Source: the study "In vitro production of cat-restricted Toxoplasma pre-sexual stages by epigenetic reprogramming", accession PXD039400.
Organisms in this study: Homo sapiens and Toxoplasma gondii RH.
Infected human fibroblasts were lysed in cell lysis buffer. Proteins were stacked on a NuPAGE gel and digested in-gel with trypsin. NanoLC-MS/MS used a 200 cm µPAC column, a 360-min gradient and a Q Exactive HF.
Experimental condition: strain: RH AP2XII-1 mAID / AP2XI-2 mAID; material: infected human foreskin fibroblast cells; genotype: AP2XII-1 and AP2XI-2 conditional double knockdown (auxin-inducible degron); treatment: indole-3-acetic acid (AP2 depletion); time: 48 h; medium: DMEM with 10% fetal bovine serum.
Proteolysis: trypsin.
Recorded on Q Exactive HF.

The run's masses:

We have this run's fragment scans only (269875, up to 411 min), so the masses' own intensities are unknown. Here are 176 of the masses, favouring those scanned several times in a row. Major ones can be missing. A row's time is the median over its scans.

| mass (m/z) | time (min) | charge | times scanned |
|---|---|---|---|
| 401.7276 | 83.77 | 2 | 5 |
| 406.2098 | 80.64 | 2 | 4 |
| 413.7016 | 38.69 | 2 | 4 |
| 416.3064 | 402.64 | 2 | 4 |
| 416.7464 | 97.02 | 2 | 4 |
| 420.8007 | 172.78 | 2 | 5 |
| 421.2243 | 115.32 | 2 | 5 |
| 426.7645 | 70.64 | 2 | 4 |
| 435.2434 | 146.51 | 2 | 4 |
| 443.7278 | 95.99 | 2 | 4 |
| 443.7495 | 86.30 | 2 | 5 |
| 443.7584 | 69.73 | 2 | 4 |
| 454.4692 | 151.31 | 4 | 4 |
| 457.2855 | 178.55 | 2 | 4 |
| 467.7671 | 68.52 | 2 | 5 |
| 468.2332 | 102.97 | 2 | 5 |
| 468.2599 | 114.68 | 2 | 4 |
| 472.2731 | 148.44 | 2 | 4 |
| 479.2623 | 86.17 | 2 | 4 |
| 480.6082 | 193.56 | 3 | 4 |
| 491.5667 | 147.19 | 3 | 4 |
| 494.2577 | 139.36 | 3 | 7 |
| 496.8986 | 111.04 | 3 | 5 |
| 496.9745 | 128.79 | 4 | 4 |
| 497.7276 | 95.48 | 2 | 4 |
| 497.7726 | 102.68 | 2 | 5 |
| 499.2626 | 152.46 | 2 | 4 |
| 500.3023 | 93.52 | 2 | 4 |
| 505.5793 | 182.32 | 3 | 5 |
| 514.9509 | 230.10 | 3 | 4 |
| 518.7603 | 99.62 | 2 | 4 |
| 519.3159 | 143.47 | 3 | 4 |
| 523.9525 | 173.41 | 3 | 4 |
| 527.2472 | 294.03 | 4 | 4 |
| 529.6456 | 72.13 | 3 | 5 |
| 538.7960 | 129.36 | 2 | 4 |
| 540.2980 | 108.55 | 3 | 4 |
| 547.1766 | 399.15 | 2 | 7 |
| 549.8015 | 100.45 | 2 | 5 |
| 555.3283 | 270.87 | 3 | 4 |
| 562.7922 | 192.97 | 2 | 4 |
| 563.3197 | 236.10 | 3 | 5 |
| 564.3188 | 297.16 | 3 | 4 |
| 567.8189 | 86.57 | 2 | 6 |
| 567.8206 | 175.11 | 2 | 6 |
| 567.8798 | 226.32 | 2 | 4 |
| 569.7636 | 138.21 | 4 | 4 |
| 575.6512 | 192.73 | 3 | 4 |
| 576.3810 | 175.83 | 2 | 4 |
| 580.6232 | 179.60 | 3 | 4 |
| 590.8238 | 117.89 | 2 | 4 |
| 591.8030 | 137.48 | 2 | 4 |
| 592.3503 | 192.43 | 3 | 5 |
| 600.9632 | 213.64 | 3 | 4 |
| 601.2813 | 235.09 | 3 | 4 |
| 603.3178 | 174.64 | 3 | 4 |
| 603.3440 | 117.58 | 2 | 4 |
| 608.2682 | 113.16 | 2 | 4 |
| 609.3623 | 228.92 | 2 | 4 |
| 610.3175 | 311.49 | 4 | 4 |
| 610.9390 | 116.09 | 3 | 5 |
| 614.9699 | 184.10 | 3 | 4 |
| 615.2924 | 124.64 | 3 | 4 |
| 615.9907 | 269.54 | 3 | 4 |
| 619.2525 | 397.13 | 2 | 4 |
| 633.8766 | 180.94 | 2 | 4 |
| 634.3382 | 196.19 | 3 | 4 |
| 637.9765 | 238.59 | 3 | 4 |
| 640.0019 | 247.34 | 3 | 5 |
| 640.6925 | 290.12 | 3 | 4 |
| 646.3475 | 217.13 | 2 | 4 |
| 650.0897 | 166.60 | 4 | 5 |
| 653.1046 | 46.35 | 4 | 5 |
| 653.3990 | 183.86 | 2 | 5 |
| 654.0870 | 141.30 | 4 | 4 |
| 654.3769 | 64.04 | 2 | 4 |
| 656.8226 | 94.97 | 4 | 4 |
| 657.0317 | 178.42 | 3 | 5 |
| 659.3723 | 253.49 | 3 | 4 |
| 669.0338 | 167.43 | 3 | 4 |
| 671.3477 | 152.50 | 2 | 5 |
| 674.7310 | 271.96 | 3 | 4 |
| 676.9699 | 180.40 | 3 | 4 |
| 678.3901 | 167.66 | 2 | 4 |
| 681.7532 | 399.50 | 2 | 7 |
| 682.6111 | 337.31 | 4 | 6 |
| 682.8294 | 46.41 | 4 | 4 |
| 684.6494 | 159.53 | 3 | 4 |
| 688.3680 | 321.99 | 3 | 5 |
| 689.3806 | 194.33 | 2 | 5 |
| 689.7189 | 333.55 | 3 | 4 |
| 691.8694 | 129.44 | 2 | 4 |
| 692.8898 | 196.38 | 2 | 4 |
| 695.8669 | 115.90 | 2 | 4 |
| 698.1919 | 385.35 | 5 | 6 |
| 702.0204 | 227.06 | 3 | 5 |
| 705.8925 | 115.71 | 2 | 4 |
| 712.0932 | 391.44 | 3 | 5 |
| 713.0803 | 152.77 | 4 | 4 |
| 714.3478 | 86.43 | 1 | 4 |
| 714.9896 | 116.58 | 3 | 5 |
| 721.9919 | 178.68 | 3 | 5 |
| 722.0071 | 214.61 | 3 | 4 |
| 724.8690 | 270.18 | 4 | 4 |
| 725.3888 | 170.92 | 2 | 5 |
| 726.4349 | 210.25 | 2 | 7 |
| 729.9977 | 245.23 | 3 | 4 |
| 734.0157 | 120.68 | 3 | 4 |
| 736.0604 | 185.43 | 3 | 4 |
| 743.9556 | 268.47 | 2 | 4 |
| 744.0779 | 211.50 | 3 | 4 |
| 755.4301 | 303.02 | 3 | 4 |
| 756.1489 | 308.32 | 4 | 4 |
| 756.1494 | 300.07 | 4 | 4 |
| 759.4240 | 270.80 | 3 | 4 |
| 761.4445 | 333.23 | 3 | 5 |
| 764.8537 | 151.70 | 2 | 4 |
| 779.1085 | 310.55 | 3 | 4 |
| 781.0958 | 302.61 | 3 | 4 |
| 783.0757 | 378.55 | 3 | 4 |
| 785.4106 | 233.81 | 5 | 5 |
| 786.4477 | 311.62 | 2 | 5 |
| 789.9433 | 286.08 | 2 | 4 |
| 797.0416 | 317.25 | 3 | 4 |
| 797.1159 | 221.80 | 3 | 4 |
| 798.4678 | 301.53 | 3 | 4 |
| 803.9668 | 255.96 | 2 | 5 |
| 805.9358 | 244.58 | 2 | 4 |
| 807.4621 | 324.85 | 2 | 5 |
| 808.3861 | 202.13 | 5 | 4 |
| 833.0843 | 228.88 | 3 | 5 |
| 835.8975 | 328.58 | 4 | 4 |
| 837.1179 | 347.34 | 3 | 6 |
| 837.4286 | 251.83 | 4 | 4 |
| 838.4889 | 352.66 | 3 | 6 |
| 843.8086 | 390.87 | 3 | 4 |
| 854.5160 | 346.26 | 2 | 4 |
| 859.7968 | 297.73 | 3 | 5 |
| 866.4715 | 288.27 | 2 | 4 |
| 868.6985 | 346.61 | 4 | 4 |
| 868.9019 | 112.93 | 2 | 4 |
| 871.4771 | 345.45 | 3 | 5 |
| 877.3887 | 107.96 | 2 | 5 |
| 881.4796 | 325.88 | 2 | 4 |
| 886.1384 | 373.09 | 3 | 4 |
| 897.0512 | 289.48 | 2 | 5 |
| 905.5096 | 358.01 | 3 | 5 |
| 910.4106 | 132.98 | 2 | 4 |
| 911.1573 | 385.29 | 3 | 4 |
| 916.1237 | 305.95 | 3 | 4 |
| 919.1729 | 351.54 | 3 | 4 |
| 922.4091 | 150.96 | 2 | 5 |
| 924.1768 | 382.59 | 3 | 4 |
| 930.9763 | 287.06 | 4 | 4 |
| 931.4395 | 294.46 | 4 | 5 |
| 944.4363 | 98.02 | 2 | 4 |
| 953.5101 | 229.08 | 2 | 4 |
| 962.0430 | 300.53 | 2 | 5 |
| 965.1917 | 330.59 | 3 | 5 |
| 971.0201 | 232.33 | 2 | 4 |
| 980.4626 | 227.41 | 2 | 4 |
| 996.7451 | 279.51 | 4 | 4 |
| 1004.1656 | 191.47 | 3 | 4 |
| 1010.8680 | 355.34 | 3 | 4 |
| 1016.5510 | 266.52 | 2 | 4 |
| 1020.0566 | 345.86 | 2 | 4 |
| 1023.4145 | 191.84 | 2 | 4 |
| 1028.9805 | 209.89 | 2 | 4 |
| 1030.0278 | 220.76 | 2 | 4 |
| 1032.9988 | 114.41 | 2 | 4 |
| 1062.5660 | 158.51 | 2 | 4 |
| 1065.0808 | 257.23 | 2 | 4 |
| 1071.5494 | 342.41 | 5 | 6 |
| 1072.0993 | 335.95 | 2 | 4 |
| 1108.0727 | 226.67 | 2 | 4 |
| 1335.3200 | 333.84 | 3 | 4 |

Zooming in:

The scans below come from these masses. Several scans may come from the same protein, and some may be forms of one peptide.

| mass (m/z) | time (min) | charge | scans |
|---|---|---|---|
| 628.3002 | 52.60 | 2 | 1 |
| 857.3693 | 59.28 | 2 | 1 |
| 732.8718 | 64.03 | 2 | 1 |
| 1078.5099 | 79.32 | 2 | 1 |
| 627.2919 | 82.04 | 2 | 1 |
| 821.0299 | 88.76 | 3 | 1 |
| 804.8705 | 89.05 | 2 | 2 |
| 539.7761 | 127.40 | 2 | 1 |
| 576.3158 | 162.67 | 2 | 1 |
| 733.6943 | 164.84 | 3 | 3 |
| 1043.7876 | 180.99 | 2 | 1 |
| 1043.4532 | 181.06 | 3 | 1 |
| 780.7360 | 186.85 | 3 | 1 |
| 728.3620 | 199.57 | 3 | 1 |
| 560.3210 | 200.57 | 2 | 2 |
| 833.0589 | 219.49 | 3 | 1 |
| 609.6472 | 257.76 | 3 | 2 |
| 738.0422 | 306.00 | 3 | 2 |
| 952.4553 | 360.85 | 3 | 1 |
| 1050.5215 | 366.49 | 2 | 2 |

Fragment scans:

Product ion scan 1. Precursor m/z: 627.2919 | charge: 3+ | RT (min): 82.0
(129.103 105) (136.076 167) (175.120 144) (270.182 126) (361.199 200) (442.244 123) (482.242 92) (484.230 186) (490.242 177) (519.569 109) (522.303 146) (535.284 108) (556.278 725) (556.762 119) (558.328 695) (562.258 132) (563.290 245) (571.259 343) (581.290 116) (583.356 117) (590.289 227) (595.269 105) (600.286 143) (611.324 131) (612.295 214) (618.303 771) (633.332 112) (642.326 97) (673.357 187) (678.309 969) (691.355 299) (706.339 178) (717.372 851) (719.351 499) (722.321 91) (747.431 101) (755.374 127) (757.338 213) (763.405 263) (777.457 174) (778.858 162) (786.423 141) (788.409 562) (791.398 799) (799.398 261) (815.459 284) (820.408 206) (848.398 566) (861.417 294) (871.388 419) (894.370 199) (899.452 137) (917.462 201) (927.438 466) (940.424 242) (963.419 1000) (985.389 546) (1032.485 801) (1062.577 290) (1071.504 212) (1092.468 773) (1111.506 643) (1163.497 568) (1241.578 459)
First choice: DRAVNYEDEAVQEWR
Match probability: 99%
Also possible: none in contention
Peak assignments:
175.120 → y1
361.199 → y2
490.242 → y3
618.303 → y4
717.372 → y5
788.409 → y6
917.462 → y7
1032.485 → y8
442.244 → b4
556.278 → b5
719.351 → b6
848.398 → b7
963.419 → b8
1092.468 → b9
1163.497 → b10
600.286 → y4-H2O
899.452 → y7-H2O
691.355 → a6
136.076 → Imm-Y

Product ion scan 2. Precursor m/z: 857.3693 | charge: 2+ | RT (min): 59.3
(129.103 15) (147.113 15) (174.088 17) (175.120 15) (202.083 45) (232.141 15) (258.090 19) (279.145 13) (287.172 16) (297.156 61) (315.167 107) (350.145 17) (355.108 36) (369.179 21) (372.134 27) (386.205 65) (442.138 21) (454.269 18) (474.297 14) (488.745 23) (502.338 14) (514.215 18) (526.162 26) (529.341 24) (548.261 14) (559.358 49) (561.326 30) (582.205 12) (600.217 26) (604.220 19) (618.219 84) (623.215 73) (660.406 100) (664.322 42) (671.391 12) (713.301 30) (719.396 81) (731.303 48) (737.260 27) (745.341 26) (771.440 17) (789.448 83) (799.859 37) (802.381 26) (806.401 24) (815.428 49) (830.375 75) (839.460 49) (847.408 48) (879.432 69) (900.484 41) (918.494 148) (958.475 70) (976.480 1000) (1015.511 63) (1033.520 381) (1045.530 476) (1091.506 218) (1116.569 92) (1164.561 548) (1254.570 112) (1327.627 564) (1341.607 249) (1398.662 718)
First choice: NPC(cam)SYDPC(cam)GTSDLVK isolated at M+1
Match probability: 99%
Also possible: none in contention
Peak assignments:
147.113 → y1
474.297 → y4
561.326 → y5
719.396 → y7
879.432 → y8
976.480 → y9
488.745 → y9²⁺
1091.506 → y10
1254.570 → y11
1341.607 → y12
799.859 → y14²⁺
372.134 → b3
737.260 → b6
129.103 → y1-H2O
958.475 → y9-H2O
355.108 → b3-NH3
442.138 → b4-NH3
604.220 → b5-H2O
526.162 → internal-C(cam)SYD
618.219 → internal-PC(cam)GTSD
623.215 → internal-PC(cam)SYD

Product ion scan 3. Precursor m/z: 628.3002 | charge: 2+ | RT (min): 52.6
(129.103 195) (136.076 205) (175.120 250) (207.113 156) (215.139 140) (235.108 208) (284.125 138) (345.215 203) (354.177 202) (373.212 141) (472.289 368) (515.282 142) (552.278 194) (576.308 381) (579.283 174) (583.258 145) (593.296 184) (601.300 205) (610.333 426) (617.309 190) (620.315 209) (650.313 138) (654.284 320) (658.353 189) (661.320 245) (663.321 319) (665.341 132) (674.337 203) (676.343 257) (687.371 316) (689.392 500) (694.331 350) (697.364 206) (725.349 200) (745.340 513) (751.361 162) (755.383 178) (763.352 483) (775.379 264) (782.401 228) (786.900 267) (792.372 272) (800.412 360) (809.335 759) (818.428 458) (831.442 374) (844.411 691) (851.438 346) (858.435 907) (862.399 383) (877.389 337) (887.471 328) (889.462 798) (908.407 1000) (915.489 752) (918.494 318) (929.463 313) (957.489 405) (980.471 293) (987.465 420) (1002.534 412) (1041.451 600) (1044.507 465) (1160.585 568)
First choice: YAIVDDM(ox)SPTK
Match probability: 90%
Also possible: none in contention
Peak assignments:
345.215 → y3
579.283 → y5
809.335 → y7
908.407 → y8
235.108 → b2
129.103 → y1-H2O
515.282 → y5-CH4SO
745.340 → y7-CH4SO
844.411 → y8-CH4SO
957.489 → y9-CH4SO
207.113 → a2
136.076 → Imm-Y

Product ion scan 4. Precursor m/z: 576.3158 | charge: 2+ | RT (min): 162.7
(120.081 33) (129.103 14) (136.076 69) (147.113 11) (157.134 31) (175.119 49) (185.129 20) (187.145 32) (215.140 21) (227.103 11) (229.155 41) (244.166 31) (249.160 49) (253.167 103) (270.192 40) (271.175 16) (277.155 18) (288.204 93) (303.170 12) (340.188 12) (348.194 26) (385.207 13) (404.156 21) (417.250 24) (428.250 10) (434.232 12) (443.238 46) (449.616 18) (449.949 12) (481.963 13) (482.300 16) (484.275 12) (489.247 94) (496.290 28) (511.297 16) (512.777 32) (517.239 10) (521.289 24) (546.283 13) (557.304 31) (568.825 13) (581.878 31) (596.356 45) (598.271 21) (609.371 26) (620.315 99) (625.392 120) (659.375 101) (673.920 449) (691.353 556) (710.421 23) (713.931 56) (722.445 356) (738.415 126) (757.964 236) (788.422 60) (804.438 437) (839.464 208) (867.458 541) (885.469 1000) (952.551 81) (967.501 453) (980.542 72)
First choice: ALYLANW(diox)IR
Match probability: 90%
Also possible: none in contention
Peak assignments:
175.119 → y1
288.204 → y2
620.315 → y4
691.353 → y5
804.438 → y6
967.501 → y7
185.129 → b2
348.194 → b3
270.192 → y2-H2O
271.175 → y2-NH3
489.247 → y3-NH3
157.134 → a2
404.156 → internal-ANW(diox)
517.239 → internal-LANW(diox)
136.076 → Imm-Y

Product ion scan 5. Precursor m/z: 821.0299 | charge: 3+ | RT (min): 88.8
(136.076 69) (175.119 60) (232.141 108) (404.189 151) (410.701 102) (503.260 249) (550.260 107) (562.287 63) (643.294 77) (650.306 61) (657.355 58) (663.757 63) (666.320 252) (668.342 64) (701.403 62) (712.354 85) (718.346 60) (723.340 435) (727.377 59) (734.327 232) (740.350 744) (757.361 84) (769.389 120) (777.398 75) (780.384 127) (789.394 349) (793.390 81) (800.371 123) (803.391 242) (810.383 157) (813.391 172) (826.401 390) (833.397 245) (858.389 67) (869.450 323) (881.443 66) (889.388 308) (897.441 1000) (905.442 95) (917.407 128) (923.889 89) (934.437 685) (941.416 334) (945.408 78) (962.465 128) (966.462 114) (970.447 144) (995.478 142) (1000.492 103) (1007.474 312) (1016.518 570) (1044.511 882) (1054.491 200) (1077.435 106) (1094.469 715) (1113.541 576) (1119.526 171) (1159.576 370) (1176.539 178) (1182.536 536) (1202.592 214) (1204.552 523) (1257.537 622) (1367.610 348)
First choice: RLDTPEGGAFC(cam)YC(cam)NPGYVGDGR
Match probability: 99%
Also possible: none in contention
Peak assignments:
175.119 → y1
232.141 → y2
404.189 → y4
503.260 → y5
666.320 → y6
723.340 → y7
410.701 → y8²⁺
934.437 → y9
1094.469 → y10
1257.537 → y11
712.354 → b6
769.389 → b7
826.401 → b8
897.441 → b9
1044.511 → b10
1204.552 → b11
1367.610 → b12
917.407 → y9-NH3
1077.435 → y10-NH3
889.388 → b16-H2O²⁺
869.450 → a9
1016.518 → a10
136.076 → Imm-Y

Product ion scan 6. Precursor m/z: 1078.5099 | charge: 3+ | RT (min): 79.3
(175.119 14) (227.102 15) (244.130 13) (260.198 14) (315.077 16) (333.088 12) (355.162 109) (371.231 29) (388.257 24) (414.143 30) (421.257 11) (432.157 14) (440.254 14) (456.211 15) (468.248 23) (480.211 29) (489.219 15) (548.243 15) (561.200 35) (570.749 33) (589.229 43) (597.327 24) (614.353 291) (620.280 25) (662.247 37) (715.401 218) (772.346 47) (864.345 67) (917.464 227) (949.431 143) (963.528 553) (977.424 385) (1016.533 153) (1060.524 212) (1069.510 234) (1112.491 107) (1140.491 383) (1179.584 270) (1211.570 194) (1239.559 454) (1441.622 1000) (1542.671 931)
First choice: unassigned

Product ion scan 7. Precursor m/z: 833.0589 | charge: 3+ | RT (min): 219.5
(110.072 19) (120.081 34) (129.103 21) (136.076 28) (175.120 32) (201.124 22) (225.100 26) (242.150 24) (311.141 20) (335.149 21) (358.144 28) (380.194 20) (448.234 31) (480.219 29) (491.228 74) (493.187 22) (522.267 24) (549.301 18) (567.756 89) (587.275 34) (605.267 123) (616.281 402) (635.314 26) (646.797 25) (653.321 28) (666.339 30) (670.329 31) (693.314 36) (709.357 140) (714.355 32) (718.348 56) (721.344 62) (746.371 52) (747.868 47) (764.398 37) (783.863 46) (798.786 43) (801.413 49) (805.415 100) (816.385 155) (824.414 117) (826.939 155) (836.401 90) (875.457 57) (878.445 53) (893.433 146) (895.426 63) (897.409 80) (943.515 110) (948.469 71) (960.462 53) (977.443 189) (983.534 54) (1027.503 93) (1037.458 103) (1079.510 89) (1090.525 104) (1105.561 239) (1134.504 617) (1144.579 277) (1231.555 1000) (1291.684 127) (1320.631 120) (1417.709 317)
First choice: AVSFTEFDIQQPPSDNSWLC(cam)R
Match probability: 90%
Also possible: none in contention
Peak assignments:
175.120 → y1
335.149 → y2
448.234 → y3
721.344 → y5
1037.458 → y8
1134.504 → y9
567.756 → y9²⁺
1231.555 → y10
616.281 → y10²⁺
897.409 → b8
120.081 → Imm-F

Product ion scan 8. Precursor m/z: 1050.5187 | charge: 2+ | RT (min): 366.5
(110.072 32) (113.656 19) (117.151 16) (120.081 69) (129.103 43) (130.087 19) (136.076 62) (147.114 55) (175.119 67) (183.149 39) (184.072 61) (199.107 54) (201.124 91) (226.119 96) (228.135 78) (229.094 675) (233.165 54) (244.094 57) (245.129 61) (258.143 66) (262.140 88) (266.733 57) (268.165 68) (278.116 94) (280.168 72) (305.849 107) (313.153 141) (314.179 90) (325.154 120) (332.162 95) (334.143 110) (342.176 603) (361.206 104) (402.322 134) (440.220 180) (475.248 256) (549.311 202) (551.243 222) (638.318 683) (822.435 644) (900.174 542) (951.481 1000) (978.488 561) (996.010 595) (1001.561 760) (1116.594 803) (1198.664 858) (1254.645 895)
First choice: NNLIDFGEFVEALYNVDK
Match probability: 95%
Also possible: none in contention
Peak assignments:
147.114 → y1
262.140 → y2
361.206 → y3
475.248 → y4
638.318 → y5
822.435 → y7
951.481 → y8
229.094 → b2
342.176 → b3
129.103 → y1-H2O
130.087 → y1-NH3
325.154 → b3-NH3
314.179 → a3
334.143 → internal-FGE
120.081 → Imm-F
136.076 → Imm-Y

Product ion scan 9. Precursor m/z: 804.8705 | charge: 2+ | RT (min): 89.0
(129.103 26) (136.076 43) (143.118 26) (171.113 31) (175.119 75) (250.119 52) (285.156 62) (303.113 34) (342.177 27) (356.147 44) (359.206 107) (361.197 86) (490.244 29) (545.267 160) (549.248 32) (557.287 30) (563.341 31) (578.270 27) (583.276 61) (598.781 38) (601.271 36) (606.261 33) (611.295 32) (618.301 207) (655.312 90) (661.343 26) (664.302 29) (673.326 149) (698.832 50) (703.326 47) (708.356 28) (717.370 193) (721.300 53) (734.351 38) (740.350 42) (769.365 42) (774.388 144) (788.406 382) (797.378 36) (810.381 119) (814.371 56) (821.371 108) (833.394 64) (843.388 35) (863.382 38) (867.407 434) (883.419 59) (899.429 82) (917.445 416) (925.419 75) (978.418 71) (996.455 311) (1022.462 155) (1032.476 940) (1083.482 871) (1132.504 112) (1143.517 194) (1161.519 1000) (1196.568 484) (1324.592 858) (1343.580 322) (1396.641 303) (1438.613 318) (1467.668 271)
Against scan 1, the neutral mass is about 271.13 Da lighter. Recurring here: scan 1's y1, y2, y3, y4, y5, y6, y7 and y8. Shifted by that mass: scan 1's b4 to 171.113 (b2 here), b5 to 285.156 (b3 here).
First choice: AVNYEDEAVQEWR
Match probability: 99%
Also possible: none in contention
Peak assignments:
175.119 → y1
361.197 → y2
490.244 → y3
618.301 → y4
717.370 → y5
788.406 → y6
917.445 → y7
1032.476 → y8
1161.519 → y9
1324.592 → y10
1438.613 → y11
171.113 → b2
285.156 → b3
601.271 → y4-NH3
1143.517 → y9-H2O
143.118 → a2
136.076 → Imm-Y

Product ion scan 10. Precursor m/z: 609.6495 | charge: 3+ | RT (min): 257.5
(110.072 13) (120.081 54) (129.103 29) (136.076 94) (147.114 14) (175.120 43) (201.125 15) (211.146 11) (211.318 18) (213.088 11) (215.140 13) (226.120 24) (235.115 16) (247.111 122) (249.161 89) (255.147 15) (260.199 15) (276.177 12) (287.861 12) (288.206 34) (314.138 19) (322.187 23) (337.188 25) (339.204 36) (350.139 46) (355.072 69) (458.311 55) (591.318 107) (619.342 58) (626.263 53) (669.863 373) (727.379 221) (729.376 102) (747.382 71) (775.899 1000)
First choice: YLPDTLLLEEC(cam)GLLR with a sodium ion in place of a proton (+21.982 Da) (unlocalised)
Match probability: 90%
Also possible: none in contention
Peak assignments:
175.120 → y1
288.206 → y2
458.311 → y4
747.382 → y6
619.342 → y10²⁺
669.863 → y11²⁺
727.379 → y12²⁺
775.899 → y13²⁺
729.376 → y6-H2O
249.161 → a2
211.146 → internal-LP
213.088 → internal-PD
215.140 → internal-TL
314.138 → internal-PDT
136.076 → Imm-Y

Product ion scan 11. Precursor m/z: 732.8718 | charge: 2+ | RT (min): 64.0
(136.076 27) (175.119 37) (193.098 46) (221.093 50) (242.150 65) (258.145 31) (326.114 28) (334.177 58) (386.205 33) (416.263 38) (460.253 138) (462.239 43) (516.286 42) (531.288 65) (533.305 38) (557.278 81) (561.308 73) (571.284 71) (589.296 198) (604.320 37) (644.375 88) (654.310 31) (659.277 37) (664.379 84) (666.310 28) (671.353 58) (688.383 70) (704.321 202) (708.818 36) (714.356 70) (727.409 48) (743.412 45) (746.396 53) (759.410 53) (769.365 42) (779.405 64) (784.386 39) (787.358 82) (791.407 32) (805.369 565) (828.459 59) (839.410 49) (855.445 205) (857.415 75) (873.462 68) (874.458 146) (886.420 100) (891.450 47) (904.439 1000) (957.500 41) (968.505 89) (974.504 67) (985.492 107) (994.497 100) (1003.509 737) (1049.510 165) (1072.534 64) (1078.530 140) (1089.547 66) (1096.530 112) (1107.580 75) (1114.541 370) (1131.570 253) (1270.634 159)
First choice: GYIQVVTDEGQQK
Match probability: 99%
Also possible: none in contention
Peak assignments:
460.253 → y4
589.296 → y5
704.321 → y6
805.369 → y7
904.439 → y8
1003.509 → y9
1131.570 → y10
221.093 → b2
334.177 → b3
462.239 → b4
561.308 → b5
258.145 → y2-NH3
386.205 → y3-NH3
571.284 → y5-H2O
787.358 → y7-H2O
985.492 → y9-H2O
1114.541 → y10-NH3
557.278 → y10-H2O²⁺
743.412 → b7-H2O
193.098 → a2
242.150 → internal-IQ
136.076 → Imm-Y

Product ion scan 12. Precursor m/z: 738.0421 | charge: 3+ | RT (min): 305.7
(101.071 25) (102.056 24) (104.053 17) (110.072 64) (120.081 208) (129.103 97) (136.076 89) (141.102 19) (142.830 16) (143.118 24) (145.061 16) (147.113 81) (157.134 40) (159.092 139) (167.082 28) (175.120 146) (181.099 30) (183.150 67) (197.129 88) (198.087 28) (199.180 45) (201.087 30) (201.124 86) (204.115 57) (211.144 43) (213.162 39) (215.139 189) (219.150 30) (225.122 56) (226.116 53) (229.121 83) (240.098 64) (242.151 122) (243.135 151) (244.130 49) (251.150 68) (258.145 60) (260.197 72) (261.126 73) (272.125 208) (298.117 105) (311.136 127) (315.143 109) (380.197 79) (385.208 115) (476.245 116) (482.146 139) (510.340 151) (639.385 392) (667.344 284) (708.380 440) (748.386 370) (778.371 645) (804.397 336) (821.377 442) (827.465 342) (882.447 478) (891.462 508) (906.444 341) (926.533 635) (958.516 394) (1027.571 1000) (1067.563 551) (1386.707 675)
First choice: GDVLQWQGDWTSTVEHILK
Match probability: 90%
Also possible: none in contention
Peak assignments:
147.113 → y1
260.197 → y2
510.340 → y4
639.385 → y5
926.533 → y8
1027.571 → y9
272.125 → b3
385.208 → b4
129.103 → y1-H2O
748.386 → y13-H2O²⁺
145.061 → a2
244.130 → a3
101.071 → Imm-Q
102.056 → Imm-E
110.072 → Imm-H
159.092 → Imm-W

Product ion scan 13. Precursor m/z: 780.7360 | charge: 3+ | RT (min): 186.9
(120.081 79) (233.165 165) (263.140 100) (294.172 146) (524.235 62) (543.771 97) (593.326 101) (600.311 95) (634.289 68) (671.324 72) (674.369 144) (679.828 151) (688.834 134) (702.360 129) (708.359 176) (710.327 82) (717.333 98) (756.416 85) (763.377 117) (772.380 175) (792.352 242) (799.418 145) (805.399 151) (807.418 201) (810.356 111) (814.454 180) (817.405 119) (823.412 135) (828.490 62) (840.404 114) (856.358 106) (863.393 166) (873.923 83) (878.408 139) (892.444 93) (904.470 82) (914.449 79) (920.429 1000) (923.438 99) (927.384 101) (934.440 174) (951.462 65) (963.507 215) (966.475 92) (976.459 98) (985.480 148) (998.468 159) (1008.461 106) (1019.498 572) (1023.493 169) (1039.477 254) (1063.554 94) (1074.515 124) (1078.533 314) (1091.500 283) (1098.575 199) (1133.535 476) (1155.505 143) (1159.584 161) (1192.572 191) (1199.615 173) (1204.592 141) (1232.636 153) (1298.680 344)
First choice: RLFQEMDVNKDGVVDLADFK isolated at M+1
Match probability: 99%
Also possible: none in contention
Peak assignments:
593.326 → y5
708.359 → y6
807.418 → y7
963.507 → y9
1078.533 → y10
674.369 → b5
805.399 → b6
920.429 → b7
1019.498 → b8
1133.535 → b9
688.834 → b11²⁺
717.333 → b12²⁺
873.923 → b15²⁺
1023.493 → b18²⁺
679.828 → b11-H2O²⁺
120.081 → Imm-F

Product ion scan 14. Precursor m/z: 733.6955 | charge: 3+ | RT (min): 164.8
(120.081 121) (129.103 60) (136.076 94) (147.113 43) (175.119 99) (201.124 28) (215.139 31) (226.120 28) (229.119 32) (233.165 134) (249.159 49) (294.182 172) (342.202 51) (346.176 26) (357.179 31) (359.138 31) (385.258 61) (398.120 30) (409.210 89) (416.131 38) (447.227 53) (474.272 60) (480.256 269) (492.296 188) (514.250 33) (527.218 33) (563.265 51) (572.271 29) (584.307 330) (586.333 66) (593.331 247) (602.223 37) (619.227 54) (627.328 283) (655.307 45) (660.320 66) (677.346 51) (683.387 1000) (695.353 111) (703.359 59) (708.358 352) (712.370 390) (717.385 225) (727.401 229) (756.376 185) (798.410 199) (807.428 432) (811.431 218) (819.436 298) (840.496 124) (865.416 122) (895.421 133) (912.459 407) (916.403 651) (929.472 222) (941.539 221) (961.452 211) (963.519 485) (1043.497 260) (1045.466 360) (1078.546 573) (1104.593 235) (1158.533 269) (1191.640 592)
First choice: LFQEM(ox)DVNKDGVVDLADFK
Match probability: 99%
Also possible: none in contention
Peak assignments:
147.113 → y1
294.182 → y2
409.210 → y3
593.331 → y5
708.358 → y6
807.428 → y7
963.519 → y9
1078.546 → y10
1043.497 → y18²⁺
129.103 → y1-H2O
961.452 → y17-NH3²⁺
233.165 → a2
447.227 → internal-LADF
120.081 → Imm-F

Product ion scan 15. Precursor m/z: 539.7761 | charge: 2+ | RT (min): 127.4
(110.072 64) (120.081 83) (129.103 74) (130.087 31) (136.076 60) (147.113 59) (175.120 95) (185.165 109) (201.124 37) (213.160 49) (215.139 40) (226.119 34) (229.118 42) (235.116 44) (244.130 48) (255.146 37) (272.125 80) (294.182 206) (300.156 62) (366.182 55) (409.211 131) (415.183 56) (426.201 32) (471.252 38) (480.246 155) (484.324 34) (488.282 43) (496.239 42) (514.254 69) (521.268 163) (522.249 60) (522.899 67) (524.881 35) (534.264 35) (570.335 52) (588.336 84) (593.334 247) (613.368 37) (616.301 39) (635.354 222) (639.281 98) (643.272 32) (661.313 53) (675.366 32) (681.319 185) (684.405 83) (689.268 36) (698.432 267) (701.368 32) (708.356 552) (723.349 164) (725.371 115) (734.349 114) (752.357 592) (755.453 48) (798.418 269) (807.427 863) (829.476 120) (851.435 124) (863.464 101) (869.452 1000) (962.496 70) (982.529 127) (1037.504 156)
Compared with scan 14, this peptide measures about 1120.53 Da lighter. Shared peaks include scan 14's y1, y2, y3, y5, y6 and y7.
First choice: DGVVDLADFK
Match probability: 99%
Also possible: none in contention
Peak assignments:
147.113 → y1
294.182 → y2
409.211 → y3
480.246 → y4
593.334 → y5
708.356 → y6
807.427 → y7
272.125 → b3
129.103 → y1-H2O
130.087 → y1-NH3
244.130 → a3
300.156 → internal-DLA
415.183 → internal-DLAD
120.081 → Imm-F

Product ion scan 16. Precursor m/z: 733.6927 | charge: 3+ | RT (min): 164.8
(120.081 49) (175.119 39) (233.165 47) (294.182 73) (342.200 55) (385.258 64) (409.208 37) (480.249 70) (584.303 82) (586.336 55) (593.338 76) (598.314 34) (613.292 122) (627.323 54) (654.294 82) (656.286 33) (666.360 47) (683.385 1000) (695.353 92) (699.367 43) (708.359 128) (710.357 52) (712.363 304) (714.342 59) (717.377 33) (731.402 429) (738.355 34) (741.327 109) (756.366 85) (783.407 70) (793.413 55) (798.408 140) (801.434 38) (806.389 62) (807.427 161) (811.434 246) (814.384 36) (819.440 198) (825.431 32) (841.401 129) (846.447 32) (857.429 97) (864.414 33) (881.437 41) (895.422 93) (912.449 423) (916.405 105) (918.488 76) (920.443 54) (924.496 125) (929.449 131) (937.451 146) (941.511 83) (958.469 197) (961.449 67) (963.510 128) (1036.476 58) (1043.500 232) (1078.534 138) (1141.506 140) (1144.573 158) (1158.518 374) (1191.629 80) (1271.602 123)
The same precursor as scan 14 and at about the same time. Recurring here: that scan's y2, y3, y5, y6, y7, y9, y10 and y18²⁺.
First choice: LFQEM(ox)DVNKDGVVDLADFK
Match probability: 99%
Also possible: none in contention
Peak assignments:
294.182 → y2
409.208 → y3
480.249 → y4
593.338 → y5
708.359 → y6
807.427 → y7
963.510 → y9
1078.534 → y10
841.401 → y15²⁺
1043.500 → y18²⁺
961.449 → y17-NH3²⁺
233.165 → a2
712.363 → precursor-CH4SO³⁺
120.081 → Imm-F

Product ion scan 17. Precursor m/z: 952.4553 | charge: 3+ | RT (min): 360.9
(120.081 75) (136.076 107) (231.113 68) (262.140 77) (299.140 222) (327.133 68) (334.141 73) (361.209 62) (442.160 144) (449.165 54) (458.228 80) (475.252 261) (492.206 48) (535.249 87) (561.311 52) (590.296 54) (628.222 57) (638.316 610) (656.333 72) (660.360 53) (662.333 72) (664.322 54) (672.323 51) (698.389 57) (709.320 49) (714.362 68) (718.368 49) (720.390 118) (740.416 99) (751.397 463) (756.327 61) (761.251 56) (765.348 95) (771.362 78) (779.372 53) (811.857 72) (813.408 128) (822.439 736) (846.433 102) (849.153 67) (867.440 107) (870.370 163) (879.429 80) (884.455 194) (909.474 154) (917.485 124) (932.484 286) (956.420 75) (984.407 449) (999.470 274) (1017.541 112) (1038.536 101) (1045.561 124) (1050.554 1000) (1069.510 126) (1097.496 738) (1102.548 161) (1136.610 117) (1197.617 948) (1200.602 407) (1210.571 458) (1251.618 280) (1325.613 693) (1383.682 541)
Against scan 8, this peptide measures about 755.32 Da heavier. The peaks in common include scan 8's y2, y3, y4, y5 and y7. Shifted by that mass: scan 8's b2 to 984.407 (b8 here), b3 to 1097.496 (b9 here).
First choice: YYDADKNNLIDFGEFVEALYNVDK
Match probability: 99%
Also possible: none in contention
Peak assignments:
262.140 → y2
361.209 → y3
475.252 → y4
638.316 → y5
751.397 → y6
822.439 → y7
1050.554 → y9
1197.617 → y10
1383.682 → y12
327.133 → b2
442.160 → b3
628.222 → b5
756.327 → b6
870.370 → b7
984.407 → b8
1097.496 → b9
1210.571 → b10
1325.613 → b11
765.348 → b13²⁺
458.228 → y4-NH3
590.296 → y10-H2O²⁺
299.140 → a2
334.141 → internal-FGE
449.165 → internal-DFGE
120.081 → Imm-F
136.076 → Imm-Y

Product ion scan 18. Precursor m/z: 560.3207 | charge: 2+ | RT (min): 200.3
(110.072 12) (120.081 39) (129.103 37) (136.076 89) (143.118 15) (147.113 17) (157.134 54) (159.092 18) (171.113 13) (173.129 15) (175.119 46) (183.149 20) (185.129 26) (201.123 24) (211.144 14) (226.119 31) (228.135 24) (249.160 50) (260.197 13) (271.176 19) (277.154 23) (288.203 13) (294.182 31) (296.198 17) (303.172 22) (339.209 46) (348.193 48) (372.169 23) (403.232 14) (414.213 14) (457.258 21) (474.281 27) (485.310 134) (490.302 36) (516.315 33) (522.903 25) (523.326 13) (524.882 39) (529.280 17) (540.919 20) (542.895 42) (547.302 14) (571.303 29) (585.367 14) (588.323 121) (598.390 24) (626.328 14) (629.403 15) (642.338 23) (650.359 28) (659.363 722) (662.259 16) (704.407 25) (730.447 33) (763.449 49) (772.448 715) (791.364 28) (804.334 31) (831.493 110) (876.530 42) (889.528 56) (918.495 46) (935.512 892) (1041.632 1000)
Relative to scan 4, this peptide measures about 31.99 Da lighter. Recurring here: scan 4's b2, b3, y1 and y2. Moved by the same mass: scan 4's y4 to 588.323, y5 to 659.363, y6 to 772.448, y7 to 935.512.
First choice: ALYLANWIR
Match probability: 99%
Also possible: none in contention
Peak assignments:
175.119 → y1
288.203 → y2
474.281 → y3
588.323 → y4
659.363 → y5
772.448 → y6
935.512 → y7
185.129 → b2
348.193 → b3
271.176 → y2-NH3
457.258 → y3-NH3
571.303 → y4-NH3
642.338 → y5-NH3
157.134 → a2
249.160 → internal-LY-CO
277.154 → internal-LY
372.169 → internal-ANW
414.213 → internal-NWI
136.076 → Imm-Y
159.092 → Imm-W

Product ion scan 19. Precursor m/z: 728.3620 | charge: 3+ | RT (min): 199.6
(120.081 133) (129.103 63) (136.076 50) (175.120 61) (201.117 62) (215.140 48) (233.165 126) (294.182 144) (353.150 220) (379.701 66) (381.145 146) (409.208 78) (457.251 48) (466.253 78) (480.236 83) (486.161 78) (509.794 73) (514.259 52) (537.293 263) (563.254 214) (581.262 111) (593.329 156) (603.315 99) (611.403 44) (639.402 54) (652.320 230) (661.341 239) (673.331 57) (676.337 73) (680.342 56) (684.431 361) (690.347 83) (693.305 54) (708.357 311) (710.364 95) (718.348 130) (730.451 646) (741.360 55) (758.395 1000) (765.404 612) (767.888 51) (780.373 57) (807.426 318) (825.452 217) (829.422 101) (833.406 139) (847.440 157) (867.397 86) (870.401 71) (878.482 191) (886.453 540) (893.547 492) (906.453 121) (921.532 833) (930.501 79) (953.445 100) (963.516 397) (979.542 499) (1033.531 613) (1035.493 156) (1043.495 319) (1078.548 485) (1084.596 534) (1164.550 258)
Against scan 16, this peptide measures about 15.99 Da lighter. Recurring here: that scan's y2, y3, y5, y6, y7, y9 and y10. Moved by the same mass, divided by the ion's charge: that scan's y15²⁺ to 833.406, y18²⁺ to 1035.493.
First choice: LFQEMDVNKDGVVDLADFK
Match probability: 99%
Also possible: none in contention
Peak assignments:
294.182 → y2
409.208 → y3
480.236 → y4
593.329 → y5
708.357 → y6
807.426 → y7
963.516 → y9
1078.548 → y10
710.364 → y13²⁺
767.888 → y14²⁺
833.406 → y15²⁺
1035.493 → y18²⁺
129.103 → y1-H2O
690.347 → y6-H2O
652.320 → y12-NH3²⁺
953.445 → y17-NH3²⁺
233.165 → a2
120.081 → Imm-F

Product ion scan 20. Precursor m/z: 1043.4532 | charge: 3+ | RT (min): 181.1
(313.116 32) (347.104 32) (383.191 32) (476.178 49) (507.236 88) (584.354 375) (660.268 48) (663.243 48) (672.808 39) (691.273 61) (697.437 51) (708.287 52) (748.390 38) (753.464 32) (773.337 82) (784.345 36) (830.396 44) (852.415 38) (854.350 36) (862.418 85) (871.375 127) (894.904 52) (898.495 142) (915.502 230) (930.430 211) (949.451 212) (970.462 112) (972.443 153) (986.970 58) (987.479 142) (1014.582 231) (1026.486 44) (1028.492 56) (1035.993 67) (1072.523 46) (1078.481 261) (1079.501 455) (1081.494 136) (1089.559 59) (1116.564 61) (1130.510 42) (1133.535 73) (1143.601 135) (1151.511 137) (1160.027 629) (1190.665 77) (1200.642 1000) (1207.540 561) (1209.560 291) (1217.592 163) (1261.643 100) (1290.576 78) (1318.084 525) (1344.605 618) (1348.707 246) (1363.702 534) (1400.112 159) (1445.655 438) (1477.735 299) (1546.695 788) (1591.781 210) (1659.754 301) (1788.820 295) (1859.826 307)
First choice: GDGTYGC(cam)VC(cam)ADIAEITTHEESNQITC(cam)AR
Match probability: 99%
Also possible: none in contention
Peak assignments:
507.236 → y4
748.390 → y6
862.418 → y7
949.451 → y8
1078.481 → y9
1207.540 → y10
1344.605 → y11
672.808 → y11²⁺
1445.655 → y12
1546.695 → y13
1659.754 → y14
830.396 → y14²⁺
1788.820 → y15
894.904 → y15²⁺
1859.826 → y16
930.430 → y16²⁺
986.970 → y17²⁺
1160.027 → y20²⁺
1209.560 → y21²⁺
1318.084 → y23²⁺
1035.993 → y18-NH3²⁺
1151.511 → y20-NH3²⁺
313.116 → b4-H2O
476.178 → b5-H2O
347.104 → internal-C(cam)AD

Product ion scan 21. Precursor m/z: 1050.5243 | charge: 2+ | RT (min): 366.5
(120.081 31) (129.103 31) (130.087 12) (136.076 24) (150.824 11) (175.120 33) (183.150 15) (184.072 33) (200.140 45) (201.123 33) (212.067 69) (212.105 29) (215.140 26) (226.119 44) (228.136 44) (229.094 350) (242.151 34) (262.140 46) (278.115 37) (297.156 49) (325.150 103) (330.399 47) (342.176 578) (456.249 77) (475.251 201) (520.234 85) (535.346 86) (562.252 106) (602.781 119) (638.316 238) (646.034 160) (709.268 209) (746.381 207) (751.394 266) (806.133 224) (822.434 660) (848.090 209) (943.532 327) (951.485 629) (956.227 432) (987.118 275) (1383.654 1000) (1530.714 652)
The same precursor as scan 8 and at about the same time. Shared peaks include that scan's b2, b3, y2, y4, y5, y7 and y8.
First choice: NNLIDFGEFVEALYNVDK
Match probability: 99%
Also possible: none in contention
Peak assignments:
262.140 → y2
475.251 → y4
638.316 → y5
751.394 → y6
822.434 → y7
951.485 → y8
1383.654 → y12
229.094 → b2
342.176 → b3
129.103 → y1-H2O
130.087 → y1-NH3
212.067 → b2-NH3
325.150 → b3-NH3
200.140 → internal-NL-CO
228.136 → internal-NL
278.115 → internal-YN
120.081 → Imm-F
136.076 → Imm-Y

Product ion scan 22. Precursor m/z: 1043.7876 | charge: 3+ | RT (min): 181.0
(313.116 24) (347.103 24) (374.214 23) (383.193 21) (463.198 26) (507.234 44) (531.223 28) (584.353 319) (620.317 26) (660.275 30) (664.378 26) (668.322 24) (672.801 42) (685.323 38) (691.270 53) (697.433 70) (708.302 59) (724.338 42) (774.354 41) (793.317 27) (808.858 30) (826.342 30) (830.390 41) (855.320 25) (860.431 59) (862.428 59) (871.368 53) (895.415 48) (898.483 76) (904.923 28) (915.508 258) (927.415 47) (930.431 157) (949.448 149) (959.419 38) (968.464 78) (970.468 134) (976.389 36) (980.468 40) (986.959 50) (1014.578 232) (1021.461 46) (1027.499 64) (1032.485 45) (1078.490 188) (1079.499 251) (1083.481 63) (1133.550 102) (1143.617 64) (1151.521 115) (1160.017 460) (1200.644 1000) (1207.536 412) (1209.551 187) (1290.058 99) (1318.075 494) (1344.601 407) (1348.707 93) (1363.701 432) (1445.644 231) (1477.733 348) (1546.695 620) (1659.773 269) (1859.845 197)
First choice: GDGTYGC(cam)VC(cam)ADIAEITTHEESNQITC(cam)AR isolated at M+1
Match probability: 99%
Also possible: none in contention
Peak assignments:
507.234 → y4
620.317 → y5
862.428 → y7
949.448 → y8
1078.490 → y9
1207.536 → y10
1344.601 → y11
672.801 → y11²⁺
1445.644 → y12
1546.695 → y13
1659.773 → y14
830.390 → y14²⁺
1859.845 → y16
930.431 → y16²⁺
1160.017 → y20²⁺
1209.551 → y21²⁺
1318.075 → y23²⁺
313.116 → b4-H2O
347.103 → internal-C(cam)AD
1079.499 → y9 iso1

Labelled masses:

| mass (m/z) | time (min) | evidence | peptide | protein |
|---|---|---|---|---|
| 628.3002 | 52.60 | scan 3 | YAIVDDM(ox)SPTK | Protein kinase (A0A7J6K1E1) |
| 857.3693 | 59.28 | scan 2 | NPC(cam)SYDPC(cam)GTSDLVK isolated at M+1 | Microneme protein, putative (A0A0F7USS4) |
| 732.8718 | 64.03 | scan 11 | GYIQVVTDEGQQK | Microneme protein, putative (A0A0F7USS4) |
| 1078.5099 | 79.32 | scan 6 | unassigned | - |
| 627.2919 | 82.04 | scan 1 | DRAVNYEDEAVQEWR | Protein kinase (A0A7J6K1E1) |
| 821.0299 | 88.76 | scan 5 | RLDTPEGGAFC(cam)YC(cam)NPGYVGDGR | Microneme protein, putative (A0A0F7USS4) |
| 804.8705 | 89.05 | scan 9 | AVNYEDEAVQEWR | Protein kinase (A0A7J6K1E1) |
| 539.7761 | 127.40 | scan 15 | DGVVDLADFK | Protein kinase (A0A7J6K1E1) |
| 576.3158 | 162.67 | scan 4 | ALYLANW(diox)IR | KDELR3 |
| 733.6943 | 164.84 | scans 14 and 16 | LFQEM(ox)DVNKDGVVDLADFK | Protein kinase (A0A7J6K1E1) |
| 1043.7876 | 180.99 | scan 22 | GDGTYGC(cam)VC(cam)ADIAEITTHEESNQITC(cam)AR isolated at M+1 | Microneme protein, putative (A0A0F7USS4) |
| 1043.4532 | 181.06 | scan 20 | GDGTYGC(cam)VC(cam)ADIAEITTHEESNQITC(cam)AR | Microneme protein, putative (A0A0F7USS4) |
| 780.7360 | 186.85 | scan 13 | RLFQEMDVNKDGVVDLADFK isolated at M+1 | Protein kinase (A0A7J6K1E1) |
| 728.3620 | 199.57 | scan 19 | LFQEMDVNKDGVVDLADFK | Protein kinase (A0A7J6K1E1) |
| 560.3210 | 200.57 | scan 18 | ALYLANWIR | KDELR3 |
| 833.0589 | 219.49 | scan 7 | AVSFTEFDIQQPPSDNSWLC(cam)R | Microneme protein, putative (A0A0F7USS4) |
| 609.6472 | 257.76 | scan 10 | YLPDTLLLEEC(cam)GLLR and a sodium ion in place of a proton (+21.982 Da), position not fixed by the fragments | COMT |
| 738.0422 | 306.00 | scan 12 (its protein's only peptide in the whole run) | GDVLQWQGDWTSTVEHILK | LYAR-type C2HC zinc finger protein (V4YW71) (rests on one peptide) |
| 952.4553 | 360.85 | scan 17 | YYDADKNNLIDFGEFVEALYNVDK | Protein kinase (A0A7J6K1E1) |
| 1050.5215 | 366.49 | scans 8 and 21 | NNLIDFGEFVEALYNVDK | Protein kinase (A0A7J6K1E1) |

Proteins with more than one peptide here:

- Scans 1, 3, 8, 9, 13, 14, 15, 16, 17, 19 and 21: 8 peptides of Protein kinase (TGRH88_070450, A0A7J6K1E1, Toxoplasma gondii). These scans cover residues 78-92, 145-168, 190-200 and 227-246 of its 252 residues.
- Scans 2, 5, 7, 11, 20 and 22: 5 peptides of Microneme protein, putative (BN1205_103910, A0A0F7USS4, Toxoplasma gondii). These scans cover residues 99-119, 199-220, 341-353, 357-371 and 377-404 of its 752 residues.